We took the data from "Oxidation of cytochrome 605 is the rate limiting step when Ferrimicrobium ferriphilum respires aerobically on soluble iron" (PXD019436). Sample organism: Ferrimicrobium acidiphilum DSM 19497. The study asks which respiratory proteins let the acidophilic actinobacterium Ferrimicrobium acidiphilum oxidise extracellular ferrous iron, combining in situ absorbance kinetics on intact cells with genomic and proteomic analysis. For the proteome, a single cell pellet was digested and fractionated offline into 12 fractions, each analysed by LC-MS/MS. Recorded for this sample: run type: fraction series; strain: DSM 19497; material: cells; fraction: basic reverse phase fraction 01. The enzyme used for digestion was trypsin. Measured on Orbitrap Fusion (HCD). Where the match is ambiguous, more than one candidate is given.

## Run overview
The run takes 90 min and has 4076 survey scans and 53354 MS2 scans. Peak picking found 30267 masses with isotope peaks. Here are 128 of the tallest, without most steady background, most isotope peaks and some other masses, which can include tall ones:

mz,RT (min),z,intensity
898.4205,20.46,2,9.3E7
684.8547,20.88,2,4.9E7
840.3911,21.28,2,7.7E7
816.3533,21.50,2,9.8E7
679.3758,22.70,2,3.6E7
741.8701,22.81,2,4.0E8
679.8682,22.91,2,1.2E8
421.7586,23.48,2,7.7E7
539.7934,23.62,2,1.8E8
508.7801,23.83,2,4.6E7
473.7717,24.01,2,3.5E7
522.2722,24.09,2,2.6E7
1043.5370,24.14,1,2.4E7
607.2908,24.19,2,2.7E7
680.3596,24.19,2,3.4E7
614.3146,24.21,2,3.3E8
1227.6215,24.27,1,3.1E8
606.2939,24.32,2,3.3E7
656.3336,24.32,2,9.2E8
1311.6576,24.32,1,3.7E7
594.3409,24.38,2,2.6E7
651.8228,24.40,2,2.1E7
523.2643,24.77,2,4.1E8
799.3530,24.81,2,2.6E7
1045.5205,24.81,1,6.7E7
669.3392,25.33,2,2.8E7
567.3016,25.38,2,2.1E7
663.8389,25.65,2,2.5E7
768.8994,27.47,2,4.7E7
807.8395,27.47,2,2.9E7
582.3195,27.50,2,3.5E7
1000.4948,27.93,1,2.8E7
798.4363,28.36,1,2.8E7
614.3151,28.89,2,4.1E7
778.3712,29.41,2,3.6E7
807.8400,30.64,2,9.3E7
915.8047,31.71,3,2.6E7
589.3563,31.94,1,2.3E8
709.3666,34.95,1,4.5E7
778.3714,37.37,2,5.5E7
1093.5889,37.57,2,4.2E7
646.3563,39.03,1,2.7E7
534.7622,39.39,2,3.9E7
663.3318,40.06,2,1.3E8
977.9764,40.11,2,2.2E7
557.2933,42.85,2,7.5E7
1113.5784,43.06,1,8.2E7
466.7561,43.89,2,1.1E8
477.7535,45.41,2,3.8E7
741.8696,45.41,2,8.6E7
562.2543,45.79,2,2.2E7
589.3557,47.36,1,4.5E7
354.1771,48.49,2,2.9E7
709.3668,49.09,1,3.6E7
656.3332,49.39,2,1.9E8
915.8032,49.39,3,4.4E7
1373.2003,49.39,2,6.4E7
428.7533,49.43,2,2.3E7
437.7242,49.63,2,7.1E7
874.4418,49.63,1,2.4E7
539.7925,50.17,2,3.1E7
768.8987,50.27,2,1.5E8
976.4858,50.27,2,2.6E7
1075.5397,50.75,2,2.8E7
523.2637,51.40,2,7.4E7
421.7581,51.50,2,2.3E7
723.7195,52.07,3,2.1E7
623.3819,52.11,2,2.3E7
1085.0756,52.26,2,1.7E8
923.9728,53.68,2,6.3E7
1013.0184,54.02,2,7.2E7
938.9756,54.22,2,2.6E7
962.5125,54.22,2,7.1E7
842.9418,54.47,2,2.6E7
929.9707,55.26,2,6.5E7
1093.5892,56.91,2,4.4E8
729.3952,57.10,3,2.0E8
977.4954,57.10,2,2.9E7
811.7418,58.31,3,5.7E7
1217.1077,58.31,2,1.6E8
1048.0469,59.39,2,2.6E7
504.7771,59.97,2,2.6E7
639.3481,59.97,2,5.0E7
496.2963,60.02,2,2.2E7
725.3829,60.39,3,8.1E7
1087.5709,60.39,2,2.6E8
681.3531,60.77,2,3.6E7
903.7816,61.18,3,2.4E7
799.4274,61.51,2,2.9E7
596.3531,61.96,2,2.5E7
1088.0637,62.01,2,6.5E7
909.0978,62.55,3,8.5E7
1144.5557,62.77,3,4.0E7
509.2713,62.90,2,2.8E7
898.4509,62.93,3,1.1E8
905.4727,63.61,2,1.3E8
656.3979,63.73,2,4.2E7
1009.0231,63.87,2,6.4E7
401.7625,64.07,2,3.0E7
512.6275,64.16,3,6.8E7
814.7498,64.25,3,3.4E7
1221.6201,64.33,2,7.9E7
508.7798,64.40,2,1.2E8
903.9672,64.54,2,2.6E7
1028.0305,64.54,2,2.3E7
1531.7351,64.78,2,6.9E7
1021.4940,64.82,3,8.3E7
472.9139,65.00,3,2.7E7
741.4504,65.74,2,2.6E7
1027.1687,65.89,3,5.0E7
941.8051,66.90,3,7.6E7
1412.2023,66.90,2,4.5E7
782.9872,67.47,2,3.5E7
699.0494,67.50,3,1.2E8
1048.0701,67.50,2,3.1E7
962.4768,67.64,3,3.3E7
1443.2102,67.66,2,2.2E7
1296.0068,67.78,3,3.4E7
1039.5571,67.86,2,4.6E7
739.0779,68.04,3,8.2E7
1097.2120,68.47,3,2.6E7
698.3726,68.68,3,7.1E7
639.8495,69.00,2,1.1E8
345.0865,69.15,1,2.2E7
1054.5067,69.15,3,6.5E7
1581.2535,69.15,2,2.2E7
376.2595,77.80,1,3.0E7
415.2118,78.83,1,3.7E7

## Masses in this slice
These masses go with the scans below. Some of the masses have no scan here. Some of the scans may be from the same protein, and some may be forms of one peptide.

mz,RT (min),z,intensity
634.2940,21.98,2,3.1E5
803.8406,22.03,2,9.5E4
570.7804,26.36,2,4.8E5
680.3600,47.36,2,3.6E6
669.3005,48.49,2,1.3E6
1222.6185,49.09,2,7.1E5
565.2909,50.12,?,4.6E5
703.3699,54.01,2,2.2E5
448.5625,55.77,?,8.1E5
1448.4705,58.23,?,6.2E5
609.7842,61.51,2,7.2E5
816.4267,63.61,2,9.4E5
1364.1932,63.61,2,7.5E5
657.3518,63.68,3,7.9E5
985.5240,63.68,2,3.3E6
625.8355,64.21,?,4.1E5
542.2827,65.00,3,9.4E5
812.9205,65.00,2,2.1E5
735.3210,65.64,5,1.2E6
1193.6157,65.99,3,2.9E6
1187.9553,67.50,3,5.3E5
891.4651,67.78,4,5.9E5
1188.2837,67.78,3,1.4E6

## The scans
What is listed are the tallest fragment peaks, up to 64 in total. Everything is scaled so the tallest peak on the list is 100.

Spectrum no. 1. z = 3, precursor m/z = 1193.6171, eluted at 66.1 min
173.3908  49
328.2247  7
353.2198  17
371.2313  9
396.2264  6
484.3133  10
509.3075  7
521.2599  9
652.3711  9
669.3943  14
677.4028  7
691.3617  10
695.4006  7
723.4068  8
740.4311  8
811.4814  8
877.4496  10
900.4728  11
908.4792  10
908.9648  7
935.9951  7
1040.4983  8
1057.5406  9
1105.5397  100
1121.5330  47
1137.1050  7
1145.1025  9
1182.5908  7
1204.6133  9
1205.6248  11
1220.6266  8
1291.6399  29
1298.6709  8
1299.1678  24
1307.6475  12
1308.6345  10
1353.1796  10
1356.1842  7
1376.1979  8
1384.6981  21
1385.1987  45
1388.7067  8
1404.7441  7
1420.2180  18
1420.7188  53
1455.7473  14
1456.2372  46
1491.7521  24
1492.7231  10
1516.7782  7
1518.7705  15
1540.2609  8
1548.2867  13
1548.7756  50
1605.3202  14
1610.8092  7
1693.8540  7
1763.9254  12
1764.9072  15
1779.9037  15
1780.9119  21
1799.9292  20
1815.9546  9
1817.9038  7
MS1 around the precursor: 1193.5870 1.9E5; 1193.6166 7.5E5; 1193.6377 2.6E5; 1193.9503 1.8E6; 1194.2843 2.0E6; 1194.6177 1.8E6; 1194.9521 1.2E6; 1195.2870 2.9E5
Proposed peptides: {"AVSLLNAAAGN[Deamidated]GIAHTM[Oxidation]VAPALNLSVPMWGLSGTEK": 0.70, "anything else": 0.30}
Peak assignments: 353.2198 (b4-H2O), 371.2313 (b4), 396.2264 (int(PALN)), 484.3133 (b5), 509.3075 (int(PALNL)), 521.2599 (y5), 652.3711 (b7-NH3), 669.3943 (b7), 691.3617 (y7), 723.4068 (b8-NH3), 740.4311 (b8), 811.4814 (b9), 877.4496 (y8), 900.4728 (y17²⁺), 935.9951 (y18²⁺), 1105.5397 (y10), 1204.6133 (y11), 1205.6248 (y11 M+1), 1291.6399 (y12), 1298.6709 (y25²⁺), 1299.1678 (y25²⁺ M+1), 1356.1842 (y26²⁺), 1376.1979 (y27-NH3²⁺), 1384.6981 (y27²⁺), 1385.1987 (y27²⁺ M+1), 1404.7441 (y13), 1420.2180 (y28²⁺), 1420.7188 (y28²⁺ M+1), 1455.7473 (y29²⁺), 1456.2372 (y29²⁺ M+1), 1518.7705 (y14), 1548.2867 (y31²⁺), 1779.9037 (b19), 1780.9119 (b19 M+1), 1799.9292 (y17)

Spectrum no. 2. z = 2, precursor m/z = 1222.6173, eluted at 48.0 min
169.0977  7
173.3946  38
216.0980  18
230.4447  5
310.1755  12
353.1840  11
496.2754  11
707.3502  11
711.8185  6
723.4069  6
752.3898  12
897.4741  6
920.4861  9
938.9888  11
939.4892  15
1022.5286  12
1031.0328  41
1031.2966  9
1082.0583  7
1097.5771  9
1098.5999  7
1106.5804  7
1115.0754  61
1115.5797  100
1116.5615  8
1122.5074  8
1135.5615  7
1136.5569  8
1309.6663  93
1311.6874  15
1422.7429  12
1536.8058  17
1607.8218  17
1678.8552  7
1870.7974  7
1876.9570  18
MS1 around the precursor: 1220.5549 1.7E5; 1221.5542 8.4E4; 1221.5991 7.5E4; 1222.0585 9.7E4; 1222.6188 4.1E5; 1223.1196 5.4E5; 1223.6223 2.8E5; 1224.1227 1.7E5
Proposed peptides: not identified

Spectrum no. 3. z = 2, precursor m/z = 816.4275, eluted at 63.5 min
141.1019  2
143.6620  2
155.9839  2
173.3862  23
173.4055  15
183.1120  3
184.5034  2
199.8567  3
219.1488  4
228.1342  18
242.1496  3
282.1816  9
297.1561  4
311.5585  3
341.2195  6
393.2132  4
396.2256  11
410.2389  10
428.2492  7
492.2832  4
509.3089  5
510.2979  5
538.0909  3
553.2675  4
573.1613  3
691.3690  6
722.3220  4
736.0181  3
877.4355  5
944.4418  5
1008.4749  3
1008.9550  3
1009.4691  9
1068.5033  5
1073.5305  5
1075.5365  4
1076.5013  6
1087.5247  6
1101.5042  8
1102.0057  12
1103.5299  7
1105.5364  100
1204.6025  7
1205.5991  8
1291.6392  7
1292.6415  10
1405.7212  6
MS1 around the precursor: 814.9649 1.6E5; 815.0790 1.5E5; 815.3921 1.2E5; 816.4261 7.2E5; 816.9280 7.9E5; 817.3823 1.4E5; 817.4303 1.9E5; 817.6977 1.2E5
Proposed peptides: {"LNLSVPMWGLSGTEK": 0.99}
Peak assignments: 228.1342 (b2), 341.2195 (b3), 410.2389 (b4-H2O), 428.2492 (b4), 509.3089 (b5-H2O), 510.2979 (b5-NH3), 553.2675 (y10²⁺), 691.3690 (y7), 877.4355 (y8), 1008.4749 (y9), 1087.5247 (y10-H2O), 1105.5364 (y10), 1204.6025 (y11), 1205.5991 (y11 M+1), 1291.6392 (y12), 1292.6415 (y12 M+1)

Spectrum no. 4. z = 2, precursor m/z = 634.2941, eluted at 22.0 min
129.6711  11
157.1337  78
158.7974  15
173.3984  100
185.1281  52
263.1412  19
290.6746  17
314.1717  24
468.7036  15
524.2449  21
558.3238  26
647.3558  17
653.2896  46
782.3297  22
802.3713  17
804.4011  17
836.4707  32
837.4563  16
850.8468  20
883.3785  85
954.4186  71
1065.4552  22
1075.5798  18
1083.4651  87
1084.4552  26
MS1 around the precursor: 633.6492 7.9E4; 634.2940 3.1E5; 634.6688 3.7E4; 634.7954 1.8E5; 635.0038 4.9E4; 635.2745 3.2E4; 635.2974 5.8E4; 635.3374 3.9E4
Proposed peptides: {"ALEATEEDYAR": 0.99}
Peak assignments: 157.1337 (a2), 185.1281 (b2), 314.1717 (b3), 468.7036 (y8-H2O²⁺), 524.2449 (y4), 653.2896 (y5), 782.3297 (y6), 883.3785 (y7), 954.4186 (y8), 1065.4552 (y9-H2O), 1083.4651 (y9)

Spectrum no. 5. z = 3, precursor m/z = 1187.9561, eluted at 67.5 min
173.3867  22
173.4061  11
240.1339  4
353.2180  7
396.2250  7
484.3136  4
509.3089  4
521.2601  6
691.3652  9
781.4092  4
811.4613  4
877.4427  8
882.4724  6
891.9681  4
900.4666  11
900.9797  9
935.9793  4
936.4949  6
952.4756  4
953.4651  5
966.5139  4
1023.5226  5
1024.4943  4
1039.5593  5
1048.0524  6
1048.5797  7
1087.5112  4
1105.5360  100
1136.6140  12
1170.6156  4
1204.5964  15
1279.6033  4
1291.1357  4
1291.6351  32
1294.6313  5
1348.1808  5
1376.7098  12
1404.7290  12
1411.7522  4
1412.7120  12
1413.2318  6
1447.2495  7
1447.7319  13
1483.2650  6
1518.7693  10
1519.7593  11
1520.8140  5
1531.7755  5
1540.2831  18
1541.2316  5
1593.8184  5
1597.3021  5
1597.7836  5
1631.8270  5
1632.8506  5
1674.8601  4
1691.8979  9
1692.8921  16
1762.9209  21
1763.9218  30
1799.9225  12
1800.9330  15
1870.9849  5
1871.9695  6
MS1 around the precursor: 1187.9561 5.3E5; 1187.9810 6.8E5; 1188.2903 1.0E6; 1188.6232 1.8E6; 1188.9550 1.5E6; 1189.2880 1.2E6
Relative to scan 3, the neutral mass is about 1930.01 Da heavier. The peaks in common include that scan's y7, y8, y10, y11 and y12.
Proposed peptides: {"AVSLLNAAAGNGIAHTMVAPALNLSVPMWGLSGTEK": 0.90}
Peak assignments: 240.1339 (b3-H2O), 353.2180 (b4-H2O), 396.2250 (int(PALN)), 484.3136 (b5), 509.3089 (int(PALNL)), 521.2601 (y5), 691.3652 (y7), 811.4613 (b9), 877.4427 (y8), 891.9681 (y17-NH3²⁺), 900.4666 (y17²⁺), 935.9793 (y18²⁺), 1039.5593 (b12), 1087.5112 (y10-H2O), 1105.5360 (y10), 1170.6156 (b25-H2O²⁺), 1204.5964 (y11), 1291.6351 (y12), 1404.7290 (y13), 1447.2495 (y29²⁺), 1518.7693 (y14), 1631.8270 (y15), 1674.8601 (b18-NH3), 1691.8979 (b18), 1692.8921 (b18 M+1), 1762.9209 (b19), 1763.9218 (b19 M+1), 1799.9225 (y17), 1800.9330 (y17 M+1), 1870.9849 (y18)

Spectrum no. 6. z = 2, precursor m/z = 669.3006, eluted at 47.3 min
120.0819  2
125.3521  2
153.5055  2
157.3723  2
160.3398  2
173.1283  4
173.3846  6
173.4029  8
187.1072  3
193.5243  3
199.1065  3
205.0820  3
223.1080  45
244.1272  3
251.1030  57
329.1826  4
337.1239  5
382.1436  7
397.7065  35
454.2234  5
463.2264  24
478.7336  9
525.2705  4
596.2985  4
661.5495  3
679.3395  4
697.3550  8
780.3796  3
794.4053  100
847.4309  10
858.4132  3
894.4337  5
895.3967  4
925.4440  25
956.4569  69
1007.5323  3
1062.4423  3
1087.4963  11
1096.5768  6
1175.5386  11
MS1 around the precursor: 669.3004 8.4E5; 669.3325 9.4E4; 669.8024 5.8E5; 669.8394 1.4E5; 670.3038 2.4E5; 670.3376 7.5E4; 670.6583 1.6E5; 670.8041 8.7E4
Proposed peptides: none found

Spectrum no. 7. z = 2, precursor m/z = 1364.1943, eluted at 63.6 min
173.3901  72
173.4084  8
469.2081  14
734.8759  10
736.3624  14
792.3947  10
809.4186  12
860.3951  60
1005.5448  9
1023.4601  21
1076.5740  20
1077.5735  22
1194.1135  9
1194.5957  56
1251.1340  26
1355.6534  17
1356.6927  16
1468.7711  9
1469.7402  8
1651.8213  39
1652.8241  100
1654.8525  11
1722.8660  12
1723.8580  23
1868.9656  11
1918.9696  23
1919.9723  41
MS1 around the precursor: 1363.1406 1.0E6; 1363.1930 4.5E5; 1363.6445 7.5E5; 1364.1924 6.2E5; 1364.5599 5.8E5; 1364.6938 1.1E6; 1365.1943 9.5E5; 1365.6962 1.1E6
Proposed peptides: {"VQIPEQNPVAPSIFALYPGAEAMER": 0.60, "anything else": 0.40}
Peak assignments: 469.2081 (int(PEQN)), 792.3947 (b7-NH3), 809.4186 (b7), 860.3951 (y8), 1005.5448 (b9), 1023.4601 (y9), 1076.5740 (b10), 1077.5735 (b10 M+1), 1651.8213 (y15), 1722.8660 (y16), 1723.8580 (y16 M+1), 1918.9696 (y18), 1919.9723 (y18 M+1)

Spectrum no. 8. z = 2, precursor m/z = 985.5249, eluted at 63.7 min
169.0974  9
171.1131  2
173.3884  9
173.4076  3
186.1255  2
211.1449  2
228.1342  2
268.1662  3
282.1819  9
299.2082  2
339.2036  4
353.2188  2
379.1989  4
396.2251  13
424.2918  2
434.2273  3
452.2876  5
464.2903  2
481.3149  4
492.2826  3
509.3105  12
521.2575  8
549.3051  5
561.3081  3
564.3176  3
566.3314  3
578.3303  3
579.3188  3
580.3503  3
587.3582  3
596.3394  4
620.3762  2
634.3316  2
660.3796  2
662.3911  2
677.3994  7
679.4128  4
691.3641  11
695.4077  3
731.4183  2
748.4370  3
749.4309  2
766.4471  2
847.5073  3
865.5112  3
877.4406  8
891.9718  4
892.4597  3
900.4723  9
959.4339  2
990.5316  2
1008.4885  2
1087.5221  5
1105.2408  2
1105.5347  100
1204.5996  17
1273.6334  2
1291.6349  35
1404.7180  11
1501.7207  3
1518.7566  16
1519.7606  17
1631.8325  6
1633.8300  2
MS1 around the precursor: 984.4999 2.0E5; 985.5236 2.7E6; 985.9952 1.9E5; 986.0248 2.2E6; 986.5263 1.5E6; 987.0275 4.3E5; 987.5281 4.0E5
Compared with scan 3, the neutral mass is about 338.19 Da heavier. Recurring here: that scan's y7, y8, y9, y10, y11 and y12. Shifted by that mass: that scan's b2 to 566.3314 (b6 here), b3 to 679.4128 (b7 here), b4 to 766.4471 (b8 here).
Proposed peptides: {"VAPALNLSVPMWGLSGTEK": 0.99}
Peak assignments: 169.0974 (int(AP)), 171.1131 (b2), 228.1342 (int(LN)), 268.1662 (b3), 282.1819 (int(PAL)), 339.2036 (b4), 353.2188 (int(APAL)), 396.2251 (int(PALN)), 424.2918 (a5), 434.2273 (y4), 452.2876 (b5), 509.3105 (int(PALNL)), 521.2575 (y5), 549.3051 (b6-NH3), 566.3314 (b6), 596.3394 (int(PALNLS)), 662.3911 (b7-NH3), 679.4128 (b7), 691.3641 (y7), 748.4370 (b8-H2O), 766.4471 (b8), 847.5073 (b9-H2O), 865.5112 (b9), 877.4406 (y8), 900.4723 (y17²⁺), 1008.4885 (y9), 1087.5221 (y10-H2O), 1105.5347 (y10), 1204.5996 (y11), 1273.6334 (y12-H2O), 1291.6349 (y12), 1404.7180 (y13), 1501.7207 (y14-NH3), 1518.7566 (y14), 1519.7606 (y14 M+1), 1631.8325 (y15)

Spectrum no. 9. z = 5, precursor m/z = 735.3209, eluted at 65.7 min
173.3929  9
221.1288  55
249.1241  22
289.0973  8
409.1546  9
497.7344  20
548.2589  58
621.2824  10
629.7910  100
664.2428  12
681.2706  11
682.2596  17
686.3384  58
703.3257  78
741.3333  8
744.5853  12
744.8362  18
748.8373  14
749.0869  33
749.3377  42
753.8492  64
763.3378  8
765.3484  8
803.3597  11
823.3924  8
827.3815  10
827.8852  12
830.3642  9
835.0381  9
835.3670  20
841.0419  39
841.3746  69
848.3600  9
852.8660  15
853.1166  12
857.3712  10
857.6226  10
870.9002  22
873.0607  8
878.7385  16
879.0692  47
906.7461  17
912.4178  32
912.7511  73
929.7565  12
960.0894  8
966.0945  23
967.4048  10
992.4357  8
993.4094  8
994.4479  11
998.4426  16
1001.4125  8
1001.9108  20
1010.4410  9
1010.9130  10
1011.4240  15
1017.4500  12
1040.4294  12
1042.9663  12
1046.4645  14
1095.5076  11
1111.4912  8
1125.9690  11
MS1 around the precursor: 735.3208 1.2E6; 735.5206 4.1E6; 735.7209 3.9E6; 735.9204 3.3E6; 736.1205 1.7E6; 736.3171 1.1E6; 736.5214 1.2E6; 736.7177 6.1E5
Proposed peptides: {"TFC[Carbamidomethyl]QSGPC[Carbamidomethyl]TINNAHNTESFTFYTGNHPHNYR": 0.99}
Peak assignments: 221.1288 (a2), 249.1241 (b2), 289.0973 (int(C[Carbamidomethyl]Q)), 409.1546 (b3), 497.7344 (y8²⁺), 548.2589 (y9²⁺), 621.2824 (y10-NH3²⁺), 629.7910 (y10²⁺), 664.2428 (b6-NH3), 681.2706 (b6), 686.3384 (y5), 703.3257 (y11²⁺), 741.3333 (y18³⁺), 753.8492 (y12²⁺), 823.3924 (y6), 827.3815 (y13²⁺), 827.8852 (y13²⁺ M+1), 841.0419 (y21³⁺), 841.3746 (y21³⁺ M+1), 870.9002 (y14²⁺), 878.7385 (y22³⁺), 879.0692 (y22³⁺ M+1), 912.4178 (y23³⁺), 912.7511 (y23³⁺ M+1), 1001.4125 (b18-H2O²⁺), 1001.9108 (b18-NH3²⁺), 1042.9663 (y17²⁺), 1095.5076 (y9), 1111.4912 (y18²⁺), 1125.9690 (b20-NH3²⁺)

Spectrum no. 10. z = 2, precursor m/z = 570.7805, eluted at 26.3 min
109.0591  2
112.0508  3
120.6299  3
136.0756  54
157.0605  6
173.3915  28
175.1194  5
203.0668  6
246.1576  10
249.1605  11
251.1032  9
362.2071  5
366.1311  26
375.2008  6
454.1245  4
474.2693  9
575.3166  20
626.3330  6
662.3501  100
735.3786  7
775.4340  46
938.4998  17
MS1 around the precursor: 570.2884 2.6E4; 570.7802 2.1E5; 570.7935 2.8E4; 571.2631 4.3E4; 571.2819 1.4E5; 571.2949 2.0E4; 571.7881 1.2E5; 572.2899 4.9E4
Proposed peptides: {"SDYLSTVEAR": 0.99}
Peak assignments: 136.0756 (imm(Y)), 175.1194 (y1), 203.0668 (b2), 246.1576 (y2), 366.1311 (b3), 375.2008 (y3), 474.2693 (y4), 575.3166 (y5), 662.3501 (y6), 775.4340 (y7), 938.4998 (y8)

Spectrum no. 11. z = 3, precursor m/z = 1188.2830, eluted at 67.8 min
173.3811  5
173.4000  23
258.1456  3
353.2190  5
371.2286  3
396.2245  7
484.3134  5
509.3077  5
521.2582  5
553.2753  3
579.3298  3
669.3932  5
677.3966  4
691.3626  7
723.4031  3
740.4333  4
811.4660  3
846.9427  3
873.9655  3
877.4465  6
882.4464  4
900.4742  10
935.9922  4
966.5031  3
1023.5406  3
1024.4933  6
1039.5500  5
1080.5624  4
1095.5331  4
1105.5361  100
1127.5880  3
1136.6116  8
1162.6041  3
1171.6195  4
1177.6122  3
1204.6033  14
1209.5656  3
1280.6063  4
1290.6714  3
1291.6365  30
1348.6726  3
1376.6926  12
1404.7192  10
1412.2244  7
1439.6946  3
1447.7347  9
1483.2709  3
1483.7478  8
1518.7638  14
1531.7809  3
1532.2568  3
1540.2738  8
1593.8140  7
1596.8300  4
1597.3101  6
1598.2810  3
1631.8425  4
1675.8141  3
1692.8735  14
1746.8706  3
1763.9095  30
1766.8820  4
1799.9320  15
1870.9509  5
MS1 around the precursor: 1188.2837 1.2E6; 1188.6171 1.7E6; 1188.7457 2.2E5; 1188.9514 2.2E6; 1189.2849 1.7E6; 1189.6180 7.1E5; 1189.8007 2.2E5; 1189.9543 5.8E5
Relative to scan 5, this peptide measures about 0.98 Da heavier. The peaks in common include scan 5's y11, y12, y13, y14, y15, y17, y17²⁺ and y18²⁺. Shifted by that mass, divided by the ion's charge: that scan's b18 to 1692.8735, b19 to 1763.9095, y29²⁺ to 1447.7347.
Proposed peptides: {"AVSLLNAAAGN[Deamidated]GIAHTMVAPALNLSVPMWGLSGTEK": 0.90}
Peak assignments: 258.1456 (b3), 353.2190 (b4-H2O), 371.2286 (b4), 396.2245 (int(PALN)), 484.3134 (b5), 509.3077 (int(PALNL)), 521.2582 (y5), 553.2753 (y10²⁺), 669.3932 (b7), 691.3626 (y7), 723.4031 (b8-NH3), 740.4333 (b8), 811.4660 (b9), 846.9427 (b18²⁺), 877.4465 (y8), 900.4742 (y17²⁺), 935.9922 (y18²⁺), 966.5031 (b21²⁺), 1105.5361 (y10), 1136.6116 (b24²⁺), 1171.6195 (b25-NH3²⁺), 1204.6033 (y11), 1290.6714 (y25²⁺), 1291.6365 (y12), 1376.6926 (y27²⁺), 1404.7192 (y13), 1412.2244 (y28²⁺), 1447.7347 (y29²⁺), 1518.7638 (y14), 1540.2738 (y31²⁺), 1593.8140 (b17), 1596.8300 (y32²⁺), 1631.8425 (y15), 1692.8735 (b18), 1746.8706 (b19-NH3), 1763.9095 (b19), 1799.9320 (y17)

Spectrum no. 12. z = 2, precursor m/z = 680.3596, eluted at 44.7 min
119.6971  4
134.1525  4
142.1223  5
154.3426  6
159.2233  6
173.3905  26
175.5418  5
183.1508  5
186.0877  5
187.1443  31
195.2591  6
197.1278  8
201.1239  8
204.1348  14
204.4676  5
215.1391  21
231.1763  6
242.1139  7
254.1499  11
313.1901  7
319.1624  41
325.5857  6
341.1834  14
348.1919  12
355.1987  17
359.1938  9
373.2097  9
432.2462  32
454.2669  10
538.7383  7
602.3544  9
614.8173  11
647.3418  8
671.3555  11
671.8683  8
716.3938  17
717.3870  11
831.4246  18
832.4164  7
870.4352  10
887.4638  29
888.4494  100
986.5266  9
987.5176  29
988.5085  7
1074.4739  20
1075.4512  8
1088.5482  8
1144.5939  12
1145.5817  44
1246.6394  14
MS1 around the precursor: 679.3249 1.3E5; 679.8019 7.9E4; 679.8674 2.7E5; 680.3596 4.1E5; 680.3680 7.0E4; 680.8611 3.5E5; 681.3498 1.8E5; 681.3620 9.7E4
Proposed peptides: {"ITGTVGN[Deamidated]NAVLN[Deamidated]GK": 0.75, "ITGTVGNN[Deamidated]AVLN[Deamidated]GK": 0.25}
The peaks do not settle the modification site.
Peak assignments, taking the likeliest candidate: 186.0877 (int(NA)), 187.1443 (a2), 197.1278 (b2-H2O), 201.1239 (int(TV)), 204.1348 (y2), 215.1391 (b2), 254.1499 (b3-H2O), 319.1624 (y3), 355.1987 (b4-H2O), 359.1938 (int(TGTV)), 373.2097 (b4), 432.2462 (y4), 454.2669 (b5-H2O), 602.3544 (y6), 614.8173 (y13-H2O²⁺), 671.3555 (parent-H2O²⁺), 716.3938 (y7), 831.4246 (y8), 888.4494 (y9), 987.5176 (y10), 1088.5482 (y11), 1145.5817 (y12), 1246.6394 (y13)

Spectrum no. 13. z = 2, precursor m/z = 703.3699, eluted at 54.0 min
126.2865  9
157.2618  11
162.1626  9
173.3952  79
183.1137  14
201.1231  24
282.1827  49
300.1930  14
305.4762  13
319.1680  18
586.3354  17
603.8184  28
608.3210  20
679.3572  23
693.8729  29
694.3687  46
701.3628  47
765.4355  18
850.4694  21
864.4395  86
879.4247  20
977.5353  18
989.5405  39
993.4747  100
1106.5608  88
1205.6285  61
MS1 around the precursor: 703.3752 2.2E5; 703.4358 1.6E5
Proposed peptides: {"VTVLEYDSGGPLR": 0.90}
Peak assignments: 183.1137 (b2-H2O), 201.1231 (b2), 282.1827 (b3-H2O), 300.1930 (b3), 586.3354 (y6), 694.3687 (parent-H2O²⁺), 701.3628 (y7), 864.4395 (y8), 993.4747 (y9), 1106.5608 (y10), 1205.6285 (y11)

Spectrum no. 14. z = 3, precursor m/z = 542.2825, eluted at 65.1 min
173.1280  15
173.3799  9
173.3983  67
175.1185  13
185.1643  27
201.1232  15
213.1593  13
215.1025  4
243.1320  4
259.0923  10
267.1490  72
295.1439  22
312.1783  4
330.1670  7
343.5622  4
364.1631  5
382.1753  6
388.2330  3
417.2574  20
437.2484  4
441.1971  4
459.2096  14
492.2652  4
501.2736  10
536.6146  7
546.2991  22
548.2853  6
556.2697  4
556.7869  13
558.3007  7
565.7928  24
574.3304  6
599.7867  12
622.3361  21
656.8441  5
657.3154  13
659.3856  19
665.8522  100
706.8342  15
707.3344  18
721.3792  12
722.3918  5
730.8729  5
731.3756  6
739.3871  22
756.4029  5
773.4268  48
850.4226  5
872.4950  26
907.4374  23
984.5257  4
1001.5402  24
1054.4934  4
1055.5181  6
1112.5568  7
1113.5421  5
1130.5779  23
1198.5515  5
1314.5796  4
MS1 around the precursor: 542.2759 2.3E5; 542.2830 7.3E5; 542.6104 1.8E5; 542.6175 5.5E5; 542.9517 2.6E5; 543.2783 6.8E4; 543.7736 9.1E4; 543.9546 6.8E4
Proposed peptides: {"FFSLEEVNLEGGKR": 0.99}
Peak assignments: 173.1280 (int(SL-CO)), 175.1185 (y1), 201.1232 (int(SL)), 243.1320 (int(LE)), 259.0923 (int(EE)), 267.1490 (a2), 295.1439 (b2), 330.1670 (int(SLE)), 364.1631 (b3-H2O), 382.1753 (b3), 417.2574 (y4), 459.2096 (int(SLEE)), 492.2652 (y9-H2O²⁺), 501.2736 (y9²⁺), 546.2991 (y5), 556.7869 (y10-H2O²⁺), 565.7928 (y10²⁺), 622.3361 (y11²⁺), 656.8441 (y12-H2O²⁺), 659.3856 (y6), 665.8522 (y12²⁺), 730.8729 (y13-NH3²⁺), 731.3756 (y13-NH3²⁺ M+1), 739.3871 (y13²⁺), 756.4029 (y7-NH3), 773.4268 (y7), 872.4950 (y8), 1001.5402 (y9), 1130.5779 (y10)

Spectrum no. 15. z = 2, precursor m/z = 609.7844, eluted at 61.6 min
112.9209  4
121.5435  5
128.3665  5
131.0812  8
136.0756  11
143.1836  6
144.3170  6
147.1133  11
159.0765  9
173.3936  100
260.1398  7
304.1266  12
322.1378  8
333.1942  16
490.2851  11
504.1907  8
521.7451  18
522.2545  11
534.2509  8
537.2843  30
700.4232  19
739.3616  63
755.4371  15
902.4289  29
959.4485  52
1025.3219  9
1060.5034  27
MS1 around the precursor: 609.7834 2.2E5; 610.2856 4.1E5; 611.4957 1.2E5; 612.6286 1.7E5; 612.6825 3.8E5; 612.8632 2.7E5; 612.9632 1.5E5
Proposed peptides: {"ASTGYMAGFWK": 0.99}
Peak assignments: 131.0812 (a2), 136.0756 (imm(Y)), 147.1133 (y1), 159.0765 (b2), 333.1942 (y2), 521.7451 (y9-H2O²⁺), 537.2843 (y4), 739.3616 (y6), 902.4289 (y7), 959.4485 (y8), 1060.5034 (y9)

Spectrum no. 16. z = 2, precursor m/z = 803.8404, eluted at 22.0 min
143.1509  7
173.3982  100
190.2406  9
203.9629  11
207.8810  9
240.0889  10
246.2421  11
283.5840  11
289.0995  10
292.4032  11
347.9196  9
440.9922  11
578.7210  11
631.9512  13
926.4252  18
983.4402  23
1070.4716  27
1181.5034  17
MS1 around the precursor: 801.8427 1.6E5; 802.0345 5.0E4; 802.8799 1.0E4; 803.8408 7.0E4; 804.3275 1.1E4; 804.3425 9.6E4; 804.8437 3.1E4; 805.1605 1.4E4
Proposed peptides: {"TFC[Carbamidomethyl]QSGPC[Carbamidomethyl]TINNAH": 0.60, "anything else": 0.40}
Peak assignments: 926.4252 (y8), 983.4402 (y9), 1070.4716 (y10), 1181.5034 (y11-NH3)

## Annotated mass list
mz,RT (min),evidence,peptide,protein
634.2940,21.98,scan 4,ALEATEEDYAR,proA
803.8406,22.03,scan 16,TFC[Carbamidomethyl]QSGPC[Carbamidomethyl]TINNAH (uncertain),"Uncharacterized protein (A0A0D8FU75), if the peptide is right"
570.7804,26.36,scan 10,SDYLSTVEAR,nqo5
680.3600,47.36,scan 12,ITGTVGN[Deamidated]NAVLN[Deamidated]GK (site uncertain),Uncharacterized protein (A0A0D8FU75)
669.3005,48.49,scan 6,unknown,-
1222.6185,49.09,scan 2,unknown,-
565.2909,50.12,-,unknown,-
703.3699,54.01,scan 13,VTVLEYDSGGPLR,Uncharacterized protein (A0A0D8FU75)
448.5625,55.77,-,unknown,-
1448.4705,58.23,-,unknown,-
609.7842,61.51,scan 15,ASTGYMAGFWK,Uncharacterized protein (A0A0D8FU75)
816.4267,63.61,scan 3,LNLSVPMWGLSGTEK,Uncharacterized protein (A0A0D8FU75)
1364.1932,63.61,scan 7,VQIPEQNPVAPSIFALYPGAEAMER (uncertain),"nqo5, if the peptide is right"
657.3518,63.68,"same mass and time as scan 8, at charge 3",VAPALNLSVPMWGLSGTEK,Uncharacterized protein (A0A0D8FU75)
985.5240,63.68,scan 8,VAPALNLSVPMWGLSGTEK,Uncharacterized protein (A0A0D8FU75)
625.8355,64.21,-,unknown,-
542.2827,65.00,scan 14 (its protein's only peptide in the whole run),FFSLEEVNLEGGKR,DSBA-like thioredoxin domain protein (A0A0D8FX86) (rests on one peptide)
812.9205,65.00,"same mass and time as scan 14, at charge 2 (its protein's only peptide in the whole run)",FFSLEEVNLEGGKR,DSBA-like thioredoxin domain protein (A0A0D8FX86) (rests on one peptide)
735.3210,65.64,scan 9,TFC[Carbamidomethyl]QSGPC[Carbamidomethyl]TINNAHNTESFTFYTGNHPHNYR,Uncharacterized protein (A0A0D8FU75)
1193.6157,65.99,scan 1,AVSLLNAAAGN[Deamidated]GIAHTM[Oxidation]VAPALNLSVPMWGLSGTEK (uncertain),"Uncharacterized protein (A0A0D8FU75), if the peptide is right"
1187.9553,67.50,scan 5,AVSLLNAAAGNGIAHTMVAPALNLSVPMWGLSGTEK,Uncharacterized protein (A0A0D8FU75)
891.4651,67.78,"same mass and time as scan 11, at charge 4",AVSLLNAAAGN[Deamidated]GIAHTMVAPALNLSVPMWGLSGTEK,Uncharacterized protein (A0A0D8FU75)
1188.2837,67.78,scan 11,AVSLLNAAAGN[Deamidated]GIAHTMVAPALNLSVPMWGLSGTEK,Uncharacterized protein (A0A0D8FU75)

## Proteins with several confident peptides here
- Scans 3, 5, 8, 9, 11, 12, 13 and 15: 7 peptides of Uncharacterized protein (FEAC_24950, A0A0D8FU75). These scans cover residues 94-106, 113-193 and 213-223 of its 226 residues. Scans 1 and 16 may belong here too.